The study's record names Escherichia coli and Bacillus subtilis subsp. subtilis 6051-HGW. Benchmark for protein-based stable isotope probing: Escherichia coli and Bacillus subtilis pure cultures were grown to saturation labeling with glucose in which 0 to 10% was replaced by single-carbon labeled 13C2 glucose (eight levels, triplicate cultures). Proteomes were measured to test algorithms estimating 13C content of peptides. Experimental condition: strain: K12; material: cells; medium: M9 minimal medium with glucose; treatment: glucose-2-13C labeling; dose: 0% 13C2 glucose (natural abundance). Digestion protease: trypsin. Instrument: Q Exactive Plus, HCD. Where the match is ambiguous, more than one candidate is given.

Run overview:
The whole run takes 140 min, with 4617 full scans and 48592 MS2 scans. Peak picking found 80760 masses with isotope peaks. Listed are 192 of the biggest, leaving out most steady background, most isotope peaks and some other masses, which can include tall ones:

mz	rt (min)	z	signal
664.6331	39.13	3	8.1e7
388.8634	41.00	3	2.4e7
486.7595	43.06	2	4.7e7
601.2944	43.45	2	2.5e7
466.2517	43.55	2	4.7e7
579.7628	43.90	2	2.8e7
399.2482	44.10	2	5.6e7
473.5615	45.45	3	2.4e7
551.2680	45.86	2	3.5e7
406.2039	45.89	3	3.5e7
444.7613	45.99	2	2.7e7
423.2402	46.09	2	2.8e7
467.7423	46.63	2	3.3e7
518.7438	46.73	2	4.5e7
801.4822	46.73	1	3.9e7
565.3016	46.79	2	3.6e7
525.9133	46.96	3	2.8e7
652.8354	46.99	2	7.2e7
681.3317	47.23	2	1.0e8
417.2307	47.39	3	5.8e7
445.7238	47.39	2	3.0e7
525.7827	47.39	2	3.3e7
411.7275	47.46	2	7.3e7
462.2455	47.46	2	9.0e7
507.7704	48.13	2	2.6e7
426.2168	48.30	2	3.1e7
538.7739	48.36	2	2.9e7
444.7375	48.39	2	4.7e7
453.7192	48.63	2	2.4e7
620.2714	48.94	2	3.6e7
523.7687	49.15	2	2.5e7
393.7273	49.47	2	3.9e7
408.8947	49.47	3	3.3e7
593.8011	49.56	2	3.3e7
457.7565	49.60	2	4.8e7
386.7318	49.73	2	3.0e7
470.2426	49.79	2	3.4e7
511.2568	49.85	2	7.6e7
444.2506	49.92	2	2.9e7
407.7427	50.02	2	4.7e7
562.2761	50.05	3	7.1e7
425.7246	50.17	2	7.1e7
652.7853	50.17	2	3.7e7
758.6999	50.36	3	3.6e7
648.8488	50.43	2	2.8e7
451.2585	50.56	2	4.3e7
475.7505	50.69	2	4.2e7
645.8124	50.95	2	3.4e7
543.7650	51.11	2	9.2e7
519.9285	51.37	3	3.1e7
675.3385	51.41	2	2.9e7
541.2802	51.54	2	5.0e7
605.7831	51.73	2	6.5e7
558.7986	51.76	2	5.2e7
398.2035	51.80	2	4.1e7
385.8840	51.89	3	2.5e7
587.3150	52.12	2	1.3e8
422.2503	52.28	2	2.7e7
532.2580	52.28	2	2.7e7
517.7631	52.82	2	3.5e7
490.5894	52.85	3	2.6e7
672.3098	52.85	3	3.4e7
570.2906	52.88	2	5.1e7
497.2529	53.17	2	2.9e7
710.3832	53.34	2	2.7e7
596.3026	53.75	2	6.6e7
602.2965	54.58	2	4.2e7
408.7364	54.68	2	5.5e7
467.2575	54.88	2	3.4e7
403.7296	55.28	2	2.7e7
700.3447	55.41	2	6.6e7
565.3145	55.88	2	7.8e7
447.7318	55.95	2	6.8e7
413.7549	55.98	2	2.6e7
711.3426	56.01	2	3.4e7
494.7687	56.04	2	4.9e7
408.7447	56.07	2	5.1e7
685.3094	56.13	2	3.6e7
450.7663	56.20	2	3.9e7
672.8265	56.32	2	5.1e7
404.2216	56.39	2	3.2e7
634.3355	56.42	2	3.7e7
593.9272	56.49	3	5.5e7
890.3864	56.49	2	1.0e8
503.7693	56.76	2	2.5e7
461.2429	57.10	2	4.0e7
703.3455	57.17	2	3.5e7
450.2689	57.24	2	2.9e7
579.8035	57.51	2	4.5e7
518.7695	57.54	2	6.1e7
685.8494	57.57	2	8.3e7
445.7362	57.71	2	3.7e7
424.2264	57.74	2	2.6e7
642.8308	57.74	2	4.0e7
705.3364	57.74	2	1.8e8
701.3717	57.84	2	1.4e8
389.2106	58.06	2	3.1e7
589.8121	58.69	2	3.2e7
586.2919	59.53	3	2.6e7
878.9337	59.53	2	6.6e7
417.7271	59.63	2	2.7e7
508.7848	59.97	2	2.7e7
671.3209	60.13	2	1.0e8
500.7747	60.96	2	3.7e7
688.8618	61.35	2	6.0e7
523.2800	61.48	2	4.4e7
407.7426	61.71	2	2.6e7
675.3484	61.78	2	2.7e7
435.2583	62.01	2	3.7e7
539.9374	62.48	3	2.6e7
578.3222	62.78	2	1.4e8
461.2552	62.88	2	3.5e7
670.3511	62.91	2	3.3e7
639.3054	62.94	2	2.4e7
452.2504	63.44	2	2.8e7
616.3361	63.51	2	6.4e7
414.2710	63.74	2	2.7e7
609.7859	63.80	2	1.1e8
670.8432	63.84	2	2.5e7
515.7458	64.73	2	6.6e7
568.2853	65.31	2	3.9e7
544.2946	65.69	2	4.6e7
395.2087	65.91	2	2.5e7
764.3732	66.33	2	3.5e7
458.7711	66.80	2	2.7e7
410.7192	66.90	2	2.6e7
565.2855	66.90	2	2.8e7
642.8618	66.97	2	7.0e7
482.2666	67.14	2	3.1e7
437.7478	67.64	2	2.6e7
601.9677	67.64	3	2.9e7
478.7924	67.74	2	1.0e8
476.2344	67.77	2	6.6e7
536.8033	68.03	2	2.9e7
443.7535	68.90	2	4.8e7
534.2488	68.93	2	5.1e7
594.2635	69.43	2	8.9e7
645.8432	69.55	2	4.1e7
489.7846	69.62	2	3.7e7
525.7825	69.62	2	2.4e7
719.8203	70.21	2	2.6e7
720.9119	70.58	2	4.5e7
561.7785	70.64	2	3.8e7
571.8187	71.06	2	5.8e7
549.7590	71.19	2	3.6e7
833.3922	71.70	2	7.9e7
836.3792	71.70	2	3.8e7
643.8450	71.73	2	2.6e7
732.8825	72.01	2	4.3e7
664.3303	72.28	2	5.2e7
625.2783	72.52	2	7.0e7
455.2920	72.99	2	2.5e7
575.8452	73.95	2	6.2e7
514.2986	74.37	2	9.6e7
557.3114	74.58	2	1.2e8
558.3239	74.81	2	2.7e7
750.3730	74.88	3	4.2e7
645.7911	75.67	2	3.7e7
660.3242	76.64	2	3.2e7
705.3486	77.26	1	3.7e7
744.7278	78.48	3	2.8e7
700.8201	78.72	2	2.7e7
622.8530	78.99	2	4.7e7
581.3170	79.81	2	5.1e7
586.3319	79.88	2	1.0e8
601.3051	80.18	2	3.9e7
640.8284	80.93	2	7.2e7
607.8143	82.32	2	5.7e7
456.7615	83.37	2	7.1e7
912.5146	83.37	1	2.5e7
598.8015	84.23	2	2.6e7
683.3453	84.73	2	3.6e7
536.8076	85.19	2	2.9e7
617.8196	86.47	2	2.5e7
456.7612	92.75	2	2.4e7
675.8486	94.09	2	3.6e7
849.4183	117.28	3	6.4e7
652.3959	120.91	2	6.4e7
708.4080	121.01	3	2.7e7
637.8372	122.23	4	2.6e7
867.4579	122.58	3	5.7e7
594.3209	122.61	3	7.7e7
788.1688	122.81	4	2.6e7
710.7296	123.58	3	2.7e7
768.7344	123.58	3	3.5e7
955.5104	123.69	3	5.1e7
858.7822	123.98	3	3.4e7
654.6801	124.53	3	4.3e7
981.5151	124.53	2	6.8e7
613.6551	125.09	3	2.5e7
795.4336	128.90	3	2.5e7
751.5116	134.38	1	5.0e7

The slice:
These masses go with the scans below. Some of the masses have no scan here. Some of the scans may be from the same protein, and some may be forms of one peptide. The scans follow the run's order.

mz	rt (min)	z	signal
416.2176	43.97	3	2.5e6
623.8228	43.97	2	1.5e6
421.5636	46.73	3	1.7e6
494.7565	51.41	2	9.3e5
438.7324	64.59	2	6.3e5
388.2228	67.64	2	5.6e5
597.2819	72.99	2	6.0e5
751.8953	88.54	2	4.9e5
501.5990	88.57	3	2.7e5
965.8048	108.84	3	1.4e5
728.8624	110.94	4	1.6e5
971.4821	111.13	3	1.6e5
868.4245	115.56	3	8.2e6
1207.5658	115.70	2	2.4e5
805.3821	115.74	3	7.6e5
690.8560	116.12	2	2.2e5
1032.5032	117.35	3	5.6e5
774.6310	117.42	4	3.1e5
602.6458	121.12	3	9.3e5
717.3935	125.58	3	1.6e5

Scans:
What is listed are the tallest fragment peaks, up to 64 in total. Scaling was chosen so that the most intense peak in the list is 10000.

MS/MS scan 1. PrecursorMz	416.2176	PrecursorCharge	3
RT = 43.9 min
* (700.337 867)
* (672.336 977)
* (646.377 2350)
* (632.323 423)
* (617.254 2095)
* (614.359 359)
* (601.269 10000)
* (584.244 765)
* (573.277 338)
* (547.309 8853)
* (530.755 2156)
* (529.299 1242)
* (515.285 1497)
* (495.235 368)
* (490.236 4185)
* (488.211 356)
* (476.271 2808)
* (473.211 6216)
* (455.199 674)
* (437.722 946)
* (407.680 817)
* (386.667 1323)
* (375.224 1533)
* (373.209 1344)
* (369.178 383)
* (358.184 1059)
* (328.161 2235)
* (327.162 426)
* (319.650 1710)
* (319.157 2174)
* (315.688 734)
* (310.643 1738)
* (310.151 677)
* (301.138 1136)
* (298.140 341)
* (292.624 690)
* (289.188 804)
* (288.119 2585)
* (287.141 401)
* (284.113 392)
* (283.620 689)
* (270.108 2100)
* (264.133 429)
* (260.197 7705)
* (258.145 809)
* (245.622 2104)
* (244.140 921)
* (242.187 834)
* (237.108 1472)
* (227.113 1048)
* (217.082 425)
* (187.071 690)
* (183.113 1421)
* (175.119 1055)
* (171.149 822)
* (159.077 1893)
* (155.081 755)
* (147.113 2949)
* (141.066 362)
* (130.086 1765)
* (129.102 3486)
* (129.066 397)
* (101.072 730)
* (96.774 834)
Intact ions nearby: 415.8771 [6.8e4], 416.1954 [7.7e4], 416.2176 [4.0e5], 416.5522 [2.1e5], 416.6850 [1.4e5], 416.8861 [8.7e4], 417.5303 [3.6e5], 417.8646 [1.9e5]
Call: SRNDQVATDLK
Certainty: 99%
Source protein: Argininosuccinate lyase (argH, P11447)
Labelled peaks: imm(Q) = 101.072; y1-H2O = 129.102; y1-NH3 = 130.086; y1 = 147.113; TD internal = 217.082; b2-NH3 = 227.113; b4 2+ = 237.108; y2-H2O = 242.187; b2 = 244.140; y2 = 260.197; ATD-H2O internal = 270.108; ATD internal = 288.119; b5-NH3 2+ = 292.624; b5 2+ = 301.138; b3 = 358.184; y3 = 375.224; b4-H2O = 455.199; b4 = 473.211; y4 = 476.271; y5-H2O = 529.299; y5 = 547.309; a5 = 573.277; b5-NH3 = 584.244; b5 = 601.269; y6 = 646.377; b6 = 700.337

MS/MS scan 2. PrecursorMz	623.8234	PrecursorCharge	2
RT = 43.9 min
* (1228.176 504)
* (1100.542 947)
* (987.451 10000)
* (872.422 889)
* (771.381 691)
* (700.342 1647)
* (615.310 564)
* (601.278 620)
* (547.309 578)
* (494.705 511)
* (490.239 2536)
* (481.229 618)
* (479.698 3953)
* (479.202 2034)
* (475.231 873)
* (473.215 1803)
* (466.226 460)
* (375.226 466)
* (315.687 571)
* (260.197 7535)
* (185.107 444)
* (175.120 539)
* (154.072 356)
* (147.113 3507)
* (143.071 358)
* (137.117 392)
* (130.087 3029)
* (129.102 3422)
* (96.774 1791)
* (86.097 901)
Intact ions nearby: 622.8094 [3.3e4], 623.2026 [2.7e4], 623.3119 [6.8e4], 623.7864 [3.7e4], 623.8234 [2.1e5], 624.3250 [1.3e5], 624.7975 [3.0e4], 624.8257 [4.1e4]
Same neutral mass as scan 1, at another charge and at about the same time. Shared peaks include that scan's b4, b5, b6, y1, y2, y3 and y5.
Call: SRNDQVATDLK
Certainty: 99%
Source protein: Argininosuccinate lyase (argH, P11447)
Labelled peaks: imm(L/I) = 86.097; y1-H2O = 129.102; y1-NH3 = 130.087; y1 = 147.113; y2 = 260.197; y3 = 375.226; b4 = 473.215; y5 = 547.309; b5 = 601.278; precursor-NH3 2+ = 615.310; b6 = 700.342; b7 = 771.381; b8 = 872.422; b9 = 987.451; b10 = 1100.542

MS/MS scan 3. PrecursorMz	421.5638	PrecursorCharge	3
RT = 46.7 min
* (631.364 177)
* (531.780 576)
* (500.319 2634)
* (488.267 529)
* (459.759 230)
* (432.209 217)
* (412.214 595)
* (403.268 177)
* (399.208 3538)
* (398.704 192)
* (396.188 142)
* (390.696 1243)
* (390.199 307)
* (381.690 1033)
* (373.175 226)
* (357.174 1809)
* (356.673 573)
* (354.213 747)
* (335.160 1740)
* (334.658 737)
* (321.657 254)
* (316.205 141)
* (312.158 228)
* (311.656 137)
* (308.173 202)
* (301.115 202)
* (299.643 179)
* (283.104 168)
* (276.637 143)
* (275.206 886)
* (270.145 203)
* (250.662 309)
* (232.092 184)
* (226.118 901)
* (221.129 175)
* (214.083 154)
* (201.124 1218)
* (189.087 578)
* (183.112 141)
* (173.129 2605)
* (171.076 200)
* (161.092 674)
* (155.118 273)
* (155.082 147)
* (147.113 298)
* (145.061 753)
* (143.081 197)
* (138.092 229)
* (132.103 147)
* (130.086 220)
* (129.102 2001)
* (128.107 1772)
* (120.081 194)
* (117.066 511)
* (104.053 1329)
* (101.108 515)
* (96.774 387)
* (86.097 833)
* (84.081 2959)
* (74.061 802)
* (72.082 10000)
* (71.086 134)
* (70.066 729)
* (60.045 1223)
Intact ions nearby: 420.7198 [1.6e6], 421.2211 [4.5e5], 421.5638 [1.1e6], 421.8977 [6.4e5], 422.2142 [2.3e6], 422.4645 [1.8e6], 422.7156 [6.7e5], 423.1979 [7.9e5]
Call: VTSGSSLMPQKK
Certainty: 99%
Source protein: Argininosuccinate lyase (argH, P11447)
Labelled peaks: imm(S) = 60.045; imm(P) = 70.066; imm(V) = 72.082; y1 2+ = 74.061; imm(K-NH3) = 84.081; imm(L/I) = 86.097; imm(K) = 101.108; imm(M) = 104.053; SG-CO internal = 117.066; y1-H2O = 129.102; y1-NH3 = 130.086; SG internal = 145.061; y1 = 147.113; TS-CO internal = 161.092; TS-H2O internal = 171.076; a2 = 173.129; b2-H2O = 183.112; TS internal = 189.087; b2 = 201.124; SGS-H2O internal = 214.083; PQ internal = 226.118; SGS internal = 232.092; y4 2+ = 250.662; b3-H2O = 270.145; y2 = 275.206; PQK internal = 354.213; y3 = 403.268; b5 = 432.209; y8 2+ = 459.759; y9 2+ = 488.267; y4 = 500.319; y10 2+ = 531.780; y5 = 631.364

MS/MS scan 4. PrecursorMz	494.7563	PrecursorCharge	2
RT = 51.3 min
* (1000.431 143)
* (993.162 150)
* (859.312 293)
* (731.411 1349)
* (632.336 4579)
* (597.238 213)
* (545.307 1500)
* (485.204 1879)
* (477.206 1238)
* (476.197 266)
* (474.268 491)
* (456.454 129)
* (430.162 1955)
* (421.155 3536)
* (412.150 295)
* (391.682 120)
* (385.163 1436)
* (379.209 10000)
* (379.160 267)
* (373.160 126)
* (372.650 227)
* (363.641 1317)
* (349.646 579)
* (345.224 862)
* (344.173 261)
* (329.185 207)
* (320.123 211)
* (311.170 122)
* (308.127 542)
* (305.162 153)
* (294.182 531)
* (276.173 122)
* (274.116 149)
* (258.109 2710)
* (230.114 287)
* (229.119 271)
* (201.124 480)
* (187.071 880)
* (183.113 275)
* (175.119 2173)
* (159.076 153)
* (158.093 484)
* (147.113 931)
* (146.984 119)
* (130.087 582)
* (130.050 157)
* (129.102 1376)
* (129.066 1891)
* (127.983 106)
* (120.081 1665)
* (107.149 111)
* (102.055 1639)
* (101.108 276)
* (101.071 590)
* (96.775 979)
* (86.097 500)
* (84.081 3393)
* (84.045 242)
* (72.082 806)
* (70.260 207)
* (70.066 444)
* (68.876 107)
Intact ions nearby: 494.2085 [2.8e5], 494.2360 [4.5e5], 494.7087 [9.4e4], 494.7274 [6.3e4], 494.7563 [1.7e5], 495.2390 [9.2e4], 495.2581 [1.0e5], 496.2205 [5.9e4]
Call: AGEVSAEGLR
Certainty: 99%
Source protein: Iron(III) enterobactin esterase (fes, P13039)
Labelled peaks: imm(V) = 72.082; imm(E-H2O) = 84.045; imm(L/I) = 86.097; a2 = 101.071; imm(E) = 102.055; b2 = 129.066; y1-NH3 = 158.093; y1 = 175.119; a3 = 230.114; b3 = 258.109; y3 = 345.224; y4 = 474.268; y5 = 545.307; y6 = 632.336; y7 = 731.411

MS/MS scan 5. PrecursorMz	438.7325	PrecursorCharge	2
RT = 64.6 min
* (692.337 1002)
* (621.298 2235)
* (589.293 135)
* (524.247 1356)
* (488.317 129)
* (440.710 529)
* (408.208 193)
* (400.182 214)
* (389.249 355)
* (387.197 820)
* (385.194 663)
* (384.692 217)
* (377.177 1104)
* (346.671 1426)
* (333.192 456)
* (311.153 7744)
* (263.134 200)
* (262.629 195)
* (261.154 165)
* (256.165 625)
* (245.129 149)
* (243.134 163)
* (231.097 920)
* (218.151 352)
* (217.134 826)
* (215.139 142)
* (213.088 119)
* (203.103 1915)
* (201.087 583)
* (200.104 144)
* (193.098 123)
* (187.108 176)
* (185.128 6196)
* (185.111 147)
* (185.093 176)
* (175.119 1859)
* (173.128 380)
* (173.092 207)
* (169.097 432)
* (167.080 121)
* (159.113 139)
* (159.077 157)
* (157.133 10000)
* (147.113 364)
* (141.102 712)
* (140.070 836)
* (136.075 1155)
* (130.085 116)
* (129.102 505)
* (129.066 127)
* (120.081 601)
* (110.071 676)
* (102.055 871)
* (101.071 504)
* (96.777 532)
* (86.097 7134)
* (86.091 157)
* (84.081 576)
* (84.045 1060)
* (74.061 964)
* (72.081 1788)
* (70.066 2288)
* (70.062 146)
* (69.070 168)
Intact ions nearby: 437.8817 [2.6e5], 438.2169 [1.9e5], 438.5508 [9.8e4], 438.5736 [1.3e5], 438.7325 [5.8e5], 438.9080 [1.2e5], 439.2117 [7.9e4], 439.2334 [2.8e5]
Call: AIAPFSDR
Certainty: 98%
Source protein: Iron(III) enterobactin esterase (fes, P13039)
Labelled peaks: imm(P) = 70.066; imm(L/I) = 86.097; imm(F) = 120.081; AP-CO internal = 141.102; a2 = 157.133; AP internal = 169.097; y1 = 175.119; b2 = 185.128; PF-CO internal = 217.134; PF internal = 245.129; b3 = 256.165; y4 2+ = 262.629; y5 2+ = 311.153; y6 2+ = 346.671; y3 = 377.177; y4 = 524.247; y5 = 621.298; y6 = 692.337

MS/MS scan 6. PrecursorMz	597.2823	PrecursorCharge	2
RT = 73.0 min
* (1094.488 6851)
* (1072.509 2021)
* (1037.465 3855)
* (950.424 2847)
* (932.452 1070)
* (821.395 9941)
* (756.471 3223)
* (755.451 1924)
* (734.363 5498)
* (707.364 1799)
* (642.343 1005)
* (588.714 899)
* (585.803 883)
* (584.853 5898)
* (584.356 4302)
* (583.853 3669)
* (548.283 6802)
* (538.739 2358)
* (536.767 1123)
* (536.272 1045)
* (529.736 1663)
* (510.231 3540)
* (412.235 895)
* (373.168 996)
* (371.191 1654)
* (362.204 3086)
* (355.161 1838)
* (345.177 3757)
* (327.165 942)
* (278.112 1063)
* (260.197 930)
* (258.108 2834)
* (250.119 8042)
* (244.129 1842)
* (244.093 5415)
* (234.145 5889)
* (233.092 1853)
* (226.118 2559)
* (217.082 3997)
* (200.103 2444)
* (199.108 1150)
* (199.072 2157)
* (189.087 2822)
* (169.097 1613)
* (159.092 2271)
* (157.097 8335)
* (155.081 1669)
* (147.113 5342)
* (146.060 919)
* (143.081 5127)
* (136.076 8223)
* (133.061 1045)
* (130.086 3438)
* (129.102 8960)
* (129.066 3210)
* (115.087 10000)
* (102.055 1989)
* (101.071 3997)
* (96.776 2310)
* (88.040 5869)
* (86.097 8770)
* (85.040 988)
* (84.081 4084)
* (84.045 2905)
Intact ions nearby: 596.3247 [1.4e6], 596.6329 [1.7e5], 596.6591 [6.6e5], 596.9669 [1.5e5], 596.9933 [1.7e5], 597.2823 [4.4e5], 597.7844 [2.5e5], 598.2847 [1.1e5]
Call: VGSESWWQSK
Certainty: 99%
Source protein: Iron(III) enterobactin esterase (fes, P13039)
Labelled peaks: imm(E-H2O) = 84.045; imm(K-NH3) = 84.081; imm(Q) = 101.071; imm(E) = 102.055; a2 = 129.102; y1-NH3 = 130.086; y1 = 147.113; b2 = 157.097; imm(W) = 159.092; SE-CO internal = 189.087; SE-H2O internal = 199.072; SE internal = 217.082; b3-H2O = 226.118; y2 = 234.145; b3 = 244.129; y3-NH3 = 345.177; b4-H2O = 355.161; y3 = 362.204; b4 = 373.168; y8-H2O 2+ = 510.231; y9-H2O 2+ = 538.739; y4 = 548.283; y5 = 734.363; y6 = 821.395; y8 = 1037.465; y9 = 1094.488

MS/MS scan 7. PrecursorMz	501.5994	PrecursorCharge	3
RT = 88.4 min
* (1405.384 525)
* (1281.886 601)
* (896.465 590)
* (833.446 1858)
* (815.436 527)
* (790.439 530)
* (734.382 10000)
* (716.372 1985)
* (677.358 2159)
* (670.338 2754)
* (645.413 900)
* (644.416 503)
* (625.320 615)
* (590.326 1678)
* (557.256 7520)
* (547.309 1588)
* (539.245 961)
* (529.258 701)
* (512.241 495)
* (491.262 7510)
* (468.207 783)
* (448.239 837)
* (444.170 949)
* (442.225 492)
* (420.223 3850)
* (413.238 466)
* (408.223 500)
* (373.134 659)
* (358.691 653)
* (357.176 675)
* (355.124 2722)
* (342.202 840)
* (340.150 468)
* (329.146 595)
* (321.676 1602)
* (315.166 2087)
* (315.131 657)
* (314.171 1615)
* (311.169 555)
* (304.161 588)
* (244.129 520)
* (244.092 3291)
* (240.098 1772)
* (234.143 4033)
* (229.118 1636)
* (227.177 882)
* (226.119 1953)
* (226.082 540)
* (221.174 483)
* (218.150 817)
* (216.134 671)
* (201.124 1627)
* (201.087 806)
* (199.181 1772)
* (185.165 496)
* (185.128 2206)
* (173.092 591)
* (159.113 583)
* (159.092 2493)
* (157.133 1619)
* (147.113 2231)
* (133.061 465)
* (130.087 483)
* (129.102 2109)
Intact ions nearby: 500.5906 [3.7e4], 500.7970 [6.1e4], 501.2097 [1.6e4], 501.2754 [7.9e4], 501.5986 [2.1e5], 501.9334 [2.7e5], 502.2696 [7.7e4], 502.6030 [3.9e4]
Call: LAEQDIVGSVAWSK
Certainty: 99%
Source protein: Argininosuccinate lyase (argH, P11447)
Labelled peaks: y1-H2O = 129.102; y1-NH3 = 130.087; y1 = 147.113; a2 = 157.133; imm(W) = 159.092; AE-CO internal = 173.092; b2 = 185.128; AE internal = 201.087; DI-CO internal = 201.124; y2-H2O = 216.134; VGS-H2O internal = 226.119; DI internal = 229.118; y2 = 234.143; QD internal = 244.092; VGS internal = 244.129; b3 = 314.171; GSVA internal = 315.166; AEQ internal = 329.146; EQD-H2O internal = 355.124; QDI internal = 357.176; y7-H2O 2+ = 358.691; EQD internal = 373.134; y8-H2O 2+ = 408.223; y3 = 420.223; b4 = 442.225; AEQD internal = 444.170; y4 = 491.262; a5 = 529.258; b5-H2O = 539.245; b5 = 557.256; y5 = 590.326; b6 = 670.338; y6 = 677.358; y7-H2O = 716.372; y7 = 734.382; y8-H2O = 815.436; y8 = 833.446

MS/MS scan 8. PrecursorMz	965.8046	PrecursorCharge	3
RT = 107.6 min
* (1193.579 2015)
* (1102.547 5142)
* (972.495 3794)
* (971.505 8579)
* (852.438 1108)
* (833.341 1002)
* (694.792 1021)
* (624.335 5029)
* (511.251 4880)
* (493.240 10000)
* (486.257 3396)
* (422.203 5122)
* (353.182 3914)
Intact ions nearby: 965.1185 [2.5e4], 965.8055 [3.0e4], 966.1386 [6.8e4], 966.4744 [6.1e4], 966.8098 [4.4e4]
Call: [-17.0265]-QLQSALVETAQNNQDAVMPGYTHLQR
Certainty: 60%
Source protein: Argininosuccinate lyase (argH, P11447), if the peptide is right
Labelled peaks: b3 = 353.182; b4-H2O = 422.203; y8 2+ = 486.257; b5-H2O = 493.240; b5 = 511.251; b6 = 624.335; b8 = 852.438; y8 = 971.505; y9 = 1102.547

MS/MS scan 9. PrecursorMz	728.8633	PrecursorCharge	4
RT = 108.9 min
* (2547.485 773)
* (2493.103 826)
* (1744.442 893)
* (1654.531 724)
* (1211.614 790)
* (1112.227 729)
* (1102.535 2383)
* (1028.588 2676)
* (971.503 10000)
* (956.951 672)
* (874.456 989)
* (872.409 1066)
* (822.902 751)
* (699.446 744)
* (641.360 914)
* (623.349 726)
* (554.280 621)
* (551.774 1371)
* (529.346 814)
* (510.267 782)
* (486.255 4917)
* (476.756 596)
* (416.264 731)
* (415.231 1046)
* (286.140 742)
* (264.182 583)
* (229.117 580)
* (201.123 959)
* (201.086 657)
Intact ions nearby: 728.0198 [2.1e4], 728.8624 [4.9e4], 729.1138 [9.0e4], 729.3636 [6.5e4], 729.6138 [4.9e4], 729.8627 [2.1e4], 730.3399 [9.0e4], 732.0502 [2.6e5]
Call: QLQSALVETAQNNQDAVMPGYTHLQR
Certainty: 60%
Source protein: Argininosuccinate lyase (argH, P11447), if the peptide is right
Labelled peaks: VE-CO internal = 201.123; VE internal = 229.117; DAV internal = 286.140; y3 = 416.264; y8 2+ = 486.255; b5-H2O = 510.267; y9 2+ = 551.774; b6-H2O = 623.349; b6 = 641.360; y15 2+ = 872.409; y7 = 874.456; y8 = 971.503; y9 = 1102.535

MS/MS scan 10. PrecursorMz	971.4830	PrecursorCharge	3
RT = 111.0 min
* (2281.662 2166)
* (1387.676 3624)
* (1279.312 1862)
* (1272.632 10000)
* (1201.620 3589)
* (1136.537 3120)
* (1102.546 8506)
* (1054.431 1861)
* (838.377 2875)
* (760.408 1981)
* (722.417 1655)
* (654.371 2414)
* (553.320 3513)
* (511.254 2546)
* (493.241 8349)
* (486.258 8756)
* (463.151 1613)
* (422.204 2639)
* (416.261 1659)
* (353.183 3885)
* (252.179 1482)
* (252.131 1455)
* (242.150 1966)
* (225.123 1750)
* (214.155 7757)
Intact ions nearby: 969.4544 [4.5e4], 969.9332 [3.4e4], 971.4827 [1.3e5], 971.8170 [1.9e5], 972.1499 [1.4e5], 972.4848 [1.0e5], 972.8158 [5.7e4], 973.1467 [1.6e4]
Call: QLQSALVETAQNNQDAVMPGYTHLQR
Certainty: 90%
Source protein: Argininosuccinate lyase (argH, P11447)
Labelled peaks: a2 = 214.155; b2-NH3 = 225.123; b2 = 242.150; b3-NH3 = 353.183; y3 = 416.261; y8 2+ = 486.258; b5-NH3 = 511.254; y4 = 553.320; y5 = 654.371; b7-H2O = 722.417; y9 = 1102.546; y20 2+ = 1136.537; y10 = 1201.620; y11 = 1272.632; y12 = 1387.676

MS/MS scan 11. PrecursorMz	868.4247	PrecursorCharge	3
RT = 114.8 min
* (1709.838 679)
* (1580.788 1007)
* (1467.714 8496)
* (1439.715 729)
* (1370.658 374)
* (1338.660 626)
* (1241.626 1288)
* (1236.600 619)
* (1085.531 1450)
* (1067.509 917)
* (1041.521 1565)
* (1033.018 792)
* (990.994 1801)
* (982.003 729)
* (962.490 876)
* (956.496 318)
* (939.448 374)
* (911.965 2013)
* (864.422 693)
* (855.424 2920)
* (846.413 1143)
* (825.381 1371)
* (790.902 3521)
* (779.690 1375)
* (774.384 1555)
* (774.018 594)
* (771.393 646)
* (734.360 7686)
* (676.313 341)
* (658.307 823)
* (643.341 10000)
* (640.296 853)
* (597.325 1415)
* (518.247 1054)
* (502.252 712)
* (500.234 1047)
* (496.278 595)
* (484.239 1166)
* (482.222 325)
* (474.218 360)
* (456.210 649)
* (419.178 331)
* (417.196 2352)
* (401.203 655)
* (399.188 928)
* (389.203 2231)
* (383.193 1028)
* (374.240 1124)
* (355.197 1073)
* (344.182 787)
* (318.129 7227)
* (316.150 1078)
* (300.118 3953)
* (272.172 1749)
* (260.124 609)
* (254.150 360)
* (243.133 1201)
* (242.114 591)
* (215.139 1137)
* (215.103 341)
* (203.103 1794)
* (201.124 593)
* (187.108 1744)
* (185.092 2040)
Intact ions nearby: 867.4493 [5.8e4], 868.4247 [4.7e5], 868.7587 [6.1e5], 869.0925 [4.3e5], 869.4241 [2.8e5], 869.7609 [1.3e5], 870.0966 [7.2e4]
Call: no reliable match

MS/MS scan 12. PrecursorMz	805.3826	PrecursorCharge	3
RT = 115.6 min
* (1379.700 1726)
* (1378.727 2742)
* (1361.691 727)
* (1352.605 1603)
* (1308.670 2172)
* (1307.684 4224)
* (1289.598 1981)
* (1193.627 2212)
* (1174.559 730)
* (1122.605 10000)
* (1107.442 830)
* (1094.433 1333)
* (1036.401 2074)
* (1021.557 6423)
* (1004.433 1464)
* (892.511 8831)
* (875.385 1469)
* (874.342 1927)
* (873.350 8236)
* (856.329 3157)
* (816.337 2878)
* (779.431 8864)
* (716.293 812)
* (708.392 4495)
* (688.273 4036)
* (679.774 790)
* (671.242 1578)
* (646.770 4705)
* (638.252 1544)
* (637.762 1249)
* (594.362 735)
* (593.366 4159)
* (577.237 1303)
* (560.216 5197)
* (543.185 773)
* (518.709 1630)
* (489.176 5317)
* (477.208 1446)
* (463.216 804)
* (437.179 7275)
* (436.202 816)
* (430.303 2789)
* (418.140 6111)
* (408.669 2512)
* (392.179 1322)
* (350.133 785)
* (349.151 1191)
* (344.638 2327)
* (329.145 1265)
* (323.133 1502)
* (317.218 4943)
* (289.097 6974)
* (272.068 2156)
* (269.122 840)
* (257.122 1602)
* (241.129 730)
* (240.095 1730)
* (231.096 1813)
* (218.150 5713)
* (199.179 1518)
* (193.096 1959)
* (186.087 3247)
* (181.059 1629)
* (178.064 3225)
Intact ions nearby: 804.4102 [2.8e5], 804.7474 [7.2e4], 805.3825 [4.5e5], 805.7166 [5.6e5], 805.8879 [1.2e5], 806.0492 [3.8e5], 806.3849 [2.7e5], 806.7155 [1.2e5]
Call: C[+57.0215]QEAAQQGYANATELADYLVAK
Certainty: 99%
Source protein: Argininosuccinate lyase (argH, P11447)
Labelled peaks: QG internal = 186.087; y2 = 218.150; TE internal = 231.096; b2-NH3 = 272.068; b2 = 289.097; y3 = 317.218; QEA internal = 329.145; QGY internal = 349.151; ADY internal = 350.133; DYL internal = 392.179; b3 = 418.140; y4 = 430.303; LADY internal = 463.216; QQGY internal = 477.208; b4 = 489.176; b5-NH3 = 543.185; b5 = 560.216; y5 = 593.366; b6-NH3 = 671.242; b6 = 688.273; y6 = 708.392; y7 = 779.431; b7 = 816.337; b8-NH3 = 856.329; b8 = 873.350; y8 = 892.511; y9 = 1021.557; b10 = 1107.442; y10 = 1122.605; y12 = 1307.684; y13-NH3 = 1361.691; y13 = 1378.727

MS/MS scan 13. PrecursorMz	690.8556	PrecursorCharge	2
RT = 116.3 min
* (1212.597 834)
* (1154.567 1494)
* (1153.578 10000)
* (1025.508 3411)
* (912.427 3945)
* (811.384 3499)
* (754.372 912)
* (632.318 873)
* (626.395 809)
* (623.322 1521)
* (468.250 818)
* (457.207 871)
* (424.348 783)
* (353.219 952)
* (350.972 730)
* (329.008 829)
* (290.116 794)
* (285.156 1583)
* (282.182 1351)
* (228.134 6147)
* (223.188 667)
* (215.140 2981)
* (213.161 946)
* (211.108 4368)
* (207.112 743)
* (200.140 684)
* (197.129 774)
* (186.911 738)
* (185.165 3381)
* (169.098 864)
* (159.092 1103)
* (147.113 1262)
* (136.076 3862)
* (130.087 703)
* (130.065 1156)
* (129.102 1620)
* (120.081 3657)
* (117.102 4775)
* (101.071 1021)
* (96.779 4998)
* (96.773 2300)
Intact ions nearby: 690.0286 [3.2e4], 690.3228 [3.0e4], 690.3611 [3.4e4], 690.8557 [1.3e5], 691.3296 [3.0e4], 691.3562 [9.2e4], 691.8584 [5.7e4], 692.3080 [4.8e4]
Call: VQGALTGMMMTLK
Certainty: 99%
Source protein: Argininosuccinate lyase (argH, P11447)
Labelled peaks: imm(Q) = 101.071; y1-H2O = 129.102; y1-NH3 = 130.087; y1 = 147.113; LT-H2O internal = 197.129; a2 = 200.140; b2-NH3 = 211.108; LT internal = 215.140; b2 = 228.134; b3 = 285.156; TGM internal = 290.116; y5 = 623.322; y12-H2O 2+ = 632.318; y6 = 754.372; y7 = 811.384; y8 = 912.427; y9 = 1025.508; y11 = 1153.578

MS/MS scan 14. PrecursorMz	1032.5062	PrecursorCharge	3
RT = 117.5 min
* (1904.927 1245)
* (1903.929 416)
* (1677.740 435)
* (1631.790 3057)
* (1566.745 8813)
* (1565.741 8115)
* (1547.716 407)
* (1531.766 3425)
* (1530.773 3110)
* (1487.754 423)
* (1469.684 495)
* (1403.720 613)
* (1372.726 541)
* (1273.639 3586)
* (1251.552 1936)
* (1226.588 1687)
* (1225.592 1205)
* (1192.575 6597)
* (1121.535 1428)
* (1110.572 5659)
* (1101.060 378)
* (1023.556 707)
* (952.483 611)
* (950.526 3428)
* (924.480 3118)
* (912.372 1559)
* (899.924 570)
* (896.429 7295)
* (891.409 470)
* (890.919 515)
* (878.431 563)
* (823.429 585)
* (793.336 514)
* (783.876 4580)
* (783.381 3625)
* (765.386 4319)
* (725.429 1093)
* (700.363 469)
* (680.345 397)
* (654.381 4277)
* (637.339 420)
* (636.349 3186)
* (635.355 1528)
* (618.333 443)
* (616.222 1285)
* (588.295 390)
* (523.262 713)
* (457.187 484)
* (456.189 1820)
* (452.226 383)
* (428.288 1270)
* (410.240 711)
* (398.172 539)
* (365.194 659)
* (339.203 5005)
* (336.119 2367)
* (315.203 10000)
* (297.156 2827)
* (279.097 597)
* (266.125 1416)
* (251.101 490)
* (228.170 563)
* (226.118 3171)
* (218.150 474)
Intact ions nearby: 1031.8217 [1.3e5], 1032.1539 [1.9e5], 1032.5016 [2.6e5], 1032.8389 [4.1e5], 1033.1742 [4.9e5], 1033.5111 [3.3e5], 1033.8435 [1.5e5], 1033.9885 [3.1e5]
Call: GHAVSALEMPQAPLQPGWDC[+57.0215]PQAPEIPAK
Certainty: 99%
Source protein: Iron(III) enterobactin esterase (fes, P13039)
Labelled peaks: y2 = 218.150; PQ internal = 226.118; b3 = 266.125; PQA internal = 297.156; y3 = 315.203; PLQ internal = 339.203; b4 = 365.194; QAPL internal = 410.240; y4 = 428.288; b5 = 452.226; PGWD internal = 456.189; C[+57.0215]PQA internal = 457.187; b6 = 523.262; PGWDC[+57.0215] internal = 616.222; b7-H2O = 618.333; PQAPLQ internal = 635.355; b7 = 636.349; y6 = 654.381; y7 = 725.429; b8 = 765.386; y14 2+ = 783.381; y14 2+ isotope = 783.876; b9-H2O = 878.431; b9 = 896.429; y9 = 950.526; y17 2+ = 952.483; y10 = 1110.572; b11 = 1121.535; b12 = 1192.575; y11 = 1225.592; y11 isotope = 1226.588; b15 = 1530.773; b15 isotope = 1531.766; y14-H2O = 1547.716; y14 = 1565.741; y14 isotope = 1566.745; y17 = 1903.929

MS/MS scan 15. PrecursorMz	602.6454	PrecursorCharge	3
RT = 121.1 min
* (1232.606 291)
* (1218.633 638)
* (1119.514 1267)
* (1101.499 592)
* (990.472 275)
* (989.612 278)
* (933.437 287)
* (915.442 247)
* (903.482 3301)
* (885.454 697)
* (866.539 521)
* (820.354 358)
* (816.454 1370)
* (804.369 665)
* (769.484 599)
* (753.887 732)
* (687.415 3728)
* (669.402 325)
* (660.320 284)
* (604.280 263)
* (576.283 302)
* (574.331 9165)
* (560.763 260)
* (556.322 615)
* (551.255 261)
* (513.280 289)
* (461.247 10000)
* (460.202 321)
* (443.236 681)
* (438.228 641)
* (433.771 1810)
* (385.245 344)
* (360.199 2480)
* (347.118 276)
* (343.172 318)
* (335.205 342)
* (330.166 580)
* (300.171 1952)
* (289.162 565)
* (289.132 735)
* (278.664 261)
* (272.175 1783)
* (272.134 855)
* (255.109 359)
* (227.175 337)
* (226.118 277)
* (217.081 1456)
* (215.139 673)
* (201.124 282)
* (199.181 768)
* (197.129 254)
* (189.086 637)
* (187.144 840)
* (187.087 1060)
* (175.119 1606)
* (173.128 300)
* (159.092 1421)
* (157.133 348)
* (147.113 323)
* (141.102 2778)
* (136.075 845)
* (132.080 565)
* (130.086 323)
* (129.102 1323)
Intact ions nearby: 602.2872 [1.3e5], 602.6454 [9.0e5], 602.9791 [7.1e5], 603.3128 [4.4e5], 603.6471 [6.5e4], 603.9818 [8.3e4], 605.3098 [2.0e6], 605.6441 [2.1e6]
Call: LWC[+57.0215]KDTVSELLTANR
Certainty: 99%
Source protein: Argininosuccinate lyase (argH, P11447)
Labelled peaks: imm(W) = 159.092; TV-CO internal = 173.128; y1 = 175.119; LT-CO internal = 187.144; DT-CO internal = 189.086; LT-H2O internal = 197.129; LL-CO internal = 199.181; TV internal = 201.124; LT internal = 215.139; DT internal = 217.081; LL internal = 227.175; y2-NH3 = 272.134; a2 = 272.175; y5-H2O 2+ = 278.664; C[+57.0215]K internal = 289.132; y2 = 289.162; b2 = 300.171; SEL internal = 330.166; y6-H2O 2+ = 335.205; y3-NH3 = 343.172; WC[+57.0215] internal = 347.118; y3 = 360.199; y4-H2O = 443.236; b3 = 460.202; y4 = 461.247; b9-H2O 2+ = 551.255; y5-H2O = 556.322; y5 = 574.331; y6-H2O = 669.402; y6 = 687.415; y13 2+ = 753.887; b6 = 804.369; y7 = 816.454; y8 = 903.482; b8 = 990.472; b9-H2O = 1101.499; b9 = 1119.514; y11 = 1218.633; b10 = 1232.606

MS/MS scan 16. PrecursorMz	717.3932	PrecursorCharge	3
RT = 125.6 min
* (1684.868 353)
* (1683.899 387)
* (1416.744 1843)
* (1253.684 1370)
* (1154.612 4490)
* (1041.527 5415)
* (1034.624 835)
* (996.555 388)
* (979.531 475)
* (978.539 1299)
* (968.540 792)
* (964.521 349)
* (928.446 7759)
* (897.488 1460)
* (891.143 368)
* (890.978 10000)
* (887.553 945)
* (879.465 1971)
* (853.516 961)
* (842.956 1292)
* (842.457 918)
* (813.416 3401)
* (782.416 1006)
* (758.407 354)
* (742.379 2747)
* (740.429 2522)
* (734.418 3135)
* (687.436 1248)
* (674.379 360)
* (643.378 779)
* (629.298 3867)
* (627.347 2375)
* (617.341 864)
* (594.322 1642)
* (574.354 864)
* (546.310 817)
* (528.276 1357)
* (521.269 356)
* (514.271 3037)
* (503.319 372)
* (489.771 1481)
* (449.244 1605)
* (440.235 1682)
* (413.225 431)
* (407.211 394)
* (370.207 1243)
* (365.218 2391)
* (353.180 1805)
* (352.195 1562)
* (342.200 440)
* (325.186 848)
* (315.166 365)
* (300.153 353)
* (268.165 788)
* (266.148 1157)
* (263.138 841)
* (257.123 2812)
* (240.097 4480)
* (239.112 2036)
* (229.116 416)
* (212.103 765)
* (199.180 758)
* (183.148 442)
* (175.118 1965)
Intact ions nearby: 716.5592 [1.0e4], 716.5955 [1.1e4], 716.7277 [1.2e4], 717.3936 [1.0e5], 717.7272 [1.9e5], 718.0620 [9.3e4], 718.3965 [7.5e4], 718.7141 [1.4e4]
Call: QQLPPAVYVLIDAIDTTHR
Certainty: 99%
Source protein: Iron(III) enterobactin esterase (fes, P13039)
Labelled peaks: y1 = 175.118; ID internal = 229.116; b2-H2O = 239.112; b2-NH3 = 240.097; b2 = 257.123; VY internal = 263.138; PPA internal = 266.148; PAV internal = 268.165; IDA internal = 300.153; LID internal = 342.200; b3-H2O = 352.195; b3-NH3 = 353.180; PPAV internal = 365.218; b3 = 370.207; y7 2+ = 407.211; y3 = 413.225; b4-H2O = 449.244; y4 = 514.271; y9 2+ = 521.269; PPAVY internal = 528.276; b5-H2O = 546.310; y16 3+ = 594.322; b6-H2O = 617.341; y11 2+ = 627.347; y5 = 629.298; PAVYVL internal = 643.378; b7 = 734.418; y6 = 742.379; y13 2+ = 758.407; y7 = 813.416; y15 2+ = 842.457; y15 2+ isotope = 842.956; b8-H2O = 879.465; y16 2+ = 890.978; b8 = 897.488; y8 = 928.446; b9-H2O = 978.539; b9-NH3 = 979.531; b9 = 996.555; y9 = 1041.527; y10 = 1154.612; y11 = 1253.684; y12 = 1416.744; y15 = 1683.899

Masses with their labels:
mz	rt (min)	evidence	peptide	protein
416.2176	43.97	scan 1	SRNDQVATDLK	argH
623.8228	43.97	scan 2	SRNDQVATDLK	argH
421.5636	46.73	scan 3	VTSGSSLMPQKK	argH
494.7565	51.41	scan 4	AGEVSAEGLR	fes
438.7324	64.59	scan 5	AIAPFSDR	fes
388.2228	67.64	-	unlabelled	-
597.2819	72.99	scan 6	VGSESWWQSK	fes
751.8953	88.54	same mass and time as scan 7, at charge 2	LAEQDIVGSVAWSK	argH
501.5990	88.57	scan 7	LAEQDIVGSVAWSK	argH
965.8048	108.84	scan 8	[-17.0265]-QLQSALVETAQNNQDAVMPGYTHLQR (uncertain)	argH, if the peptide is right
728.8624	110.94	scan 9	QLQSALVETAQNNQDAVMPGYTHLQR (uncertain)	argH, if the peptide is right
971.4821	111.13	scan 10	QLQSALVETAQNNQDAVMPGYTHLQR	argH
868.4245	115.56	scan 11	unlabelled	-
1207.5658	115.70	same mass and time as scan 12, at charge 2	C[+57.0215]QEAAQQGYANATELADYLVAK	argH
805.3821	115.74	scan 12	C[+57.0215]QEAAQQGYANATELADYLVAK	argH
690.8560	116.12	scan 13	VQGALTGMMMTLK	argH
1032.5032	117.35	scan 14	GHAVSALEMPQAPLQPGWDC[+57.0215]PQAPEIPAK	fes
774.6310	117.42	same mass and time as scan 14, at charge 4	GHAVSALEMPQAPLQPGWDC[+57.0215]PQAPEIPAK	fes
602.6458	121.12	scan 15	LWC[+57.0215]KDTVSELLTANR	argH
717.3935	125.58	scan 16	QQLPPAVYVLIDAIDTTHR	fes

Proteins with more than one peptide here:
- Scans 1, 2, 3, 7, 10, 12, 13 and 15: 7 peptides of Argininosuccinate lyase (argH, P11447). These scans cover residues 29-42, 108-159, 273-284, 299-311 and 356-377 of its 457 residues. Scans 8 and 9 may belong here too.
- Scans 4, 5, 6, 14 and 16: 5 peptides of Iron(III) enterobactin esterase (fes, P13039). These scans cover residues 6-15, 138-166, 222-240, 264-271 and 327-336 of its 400 residues.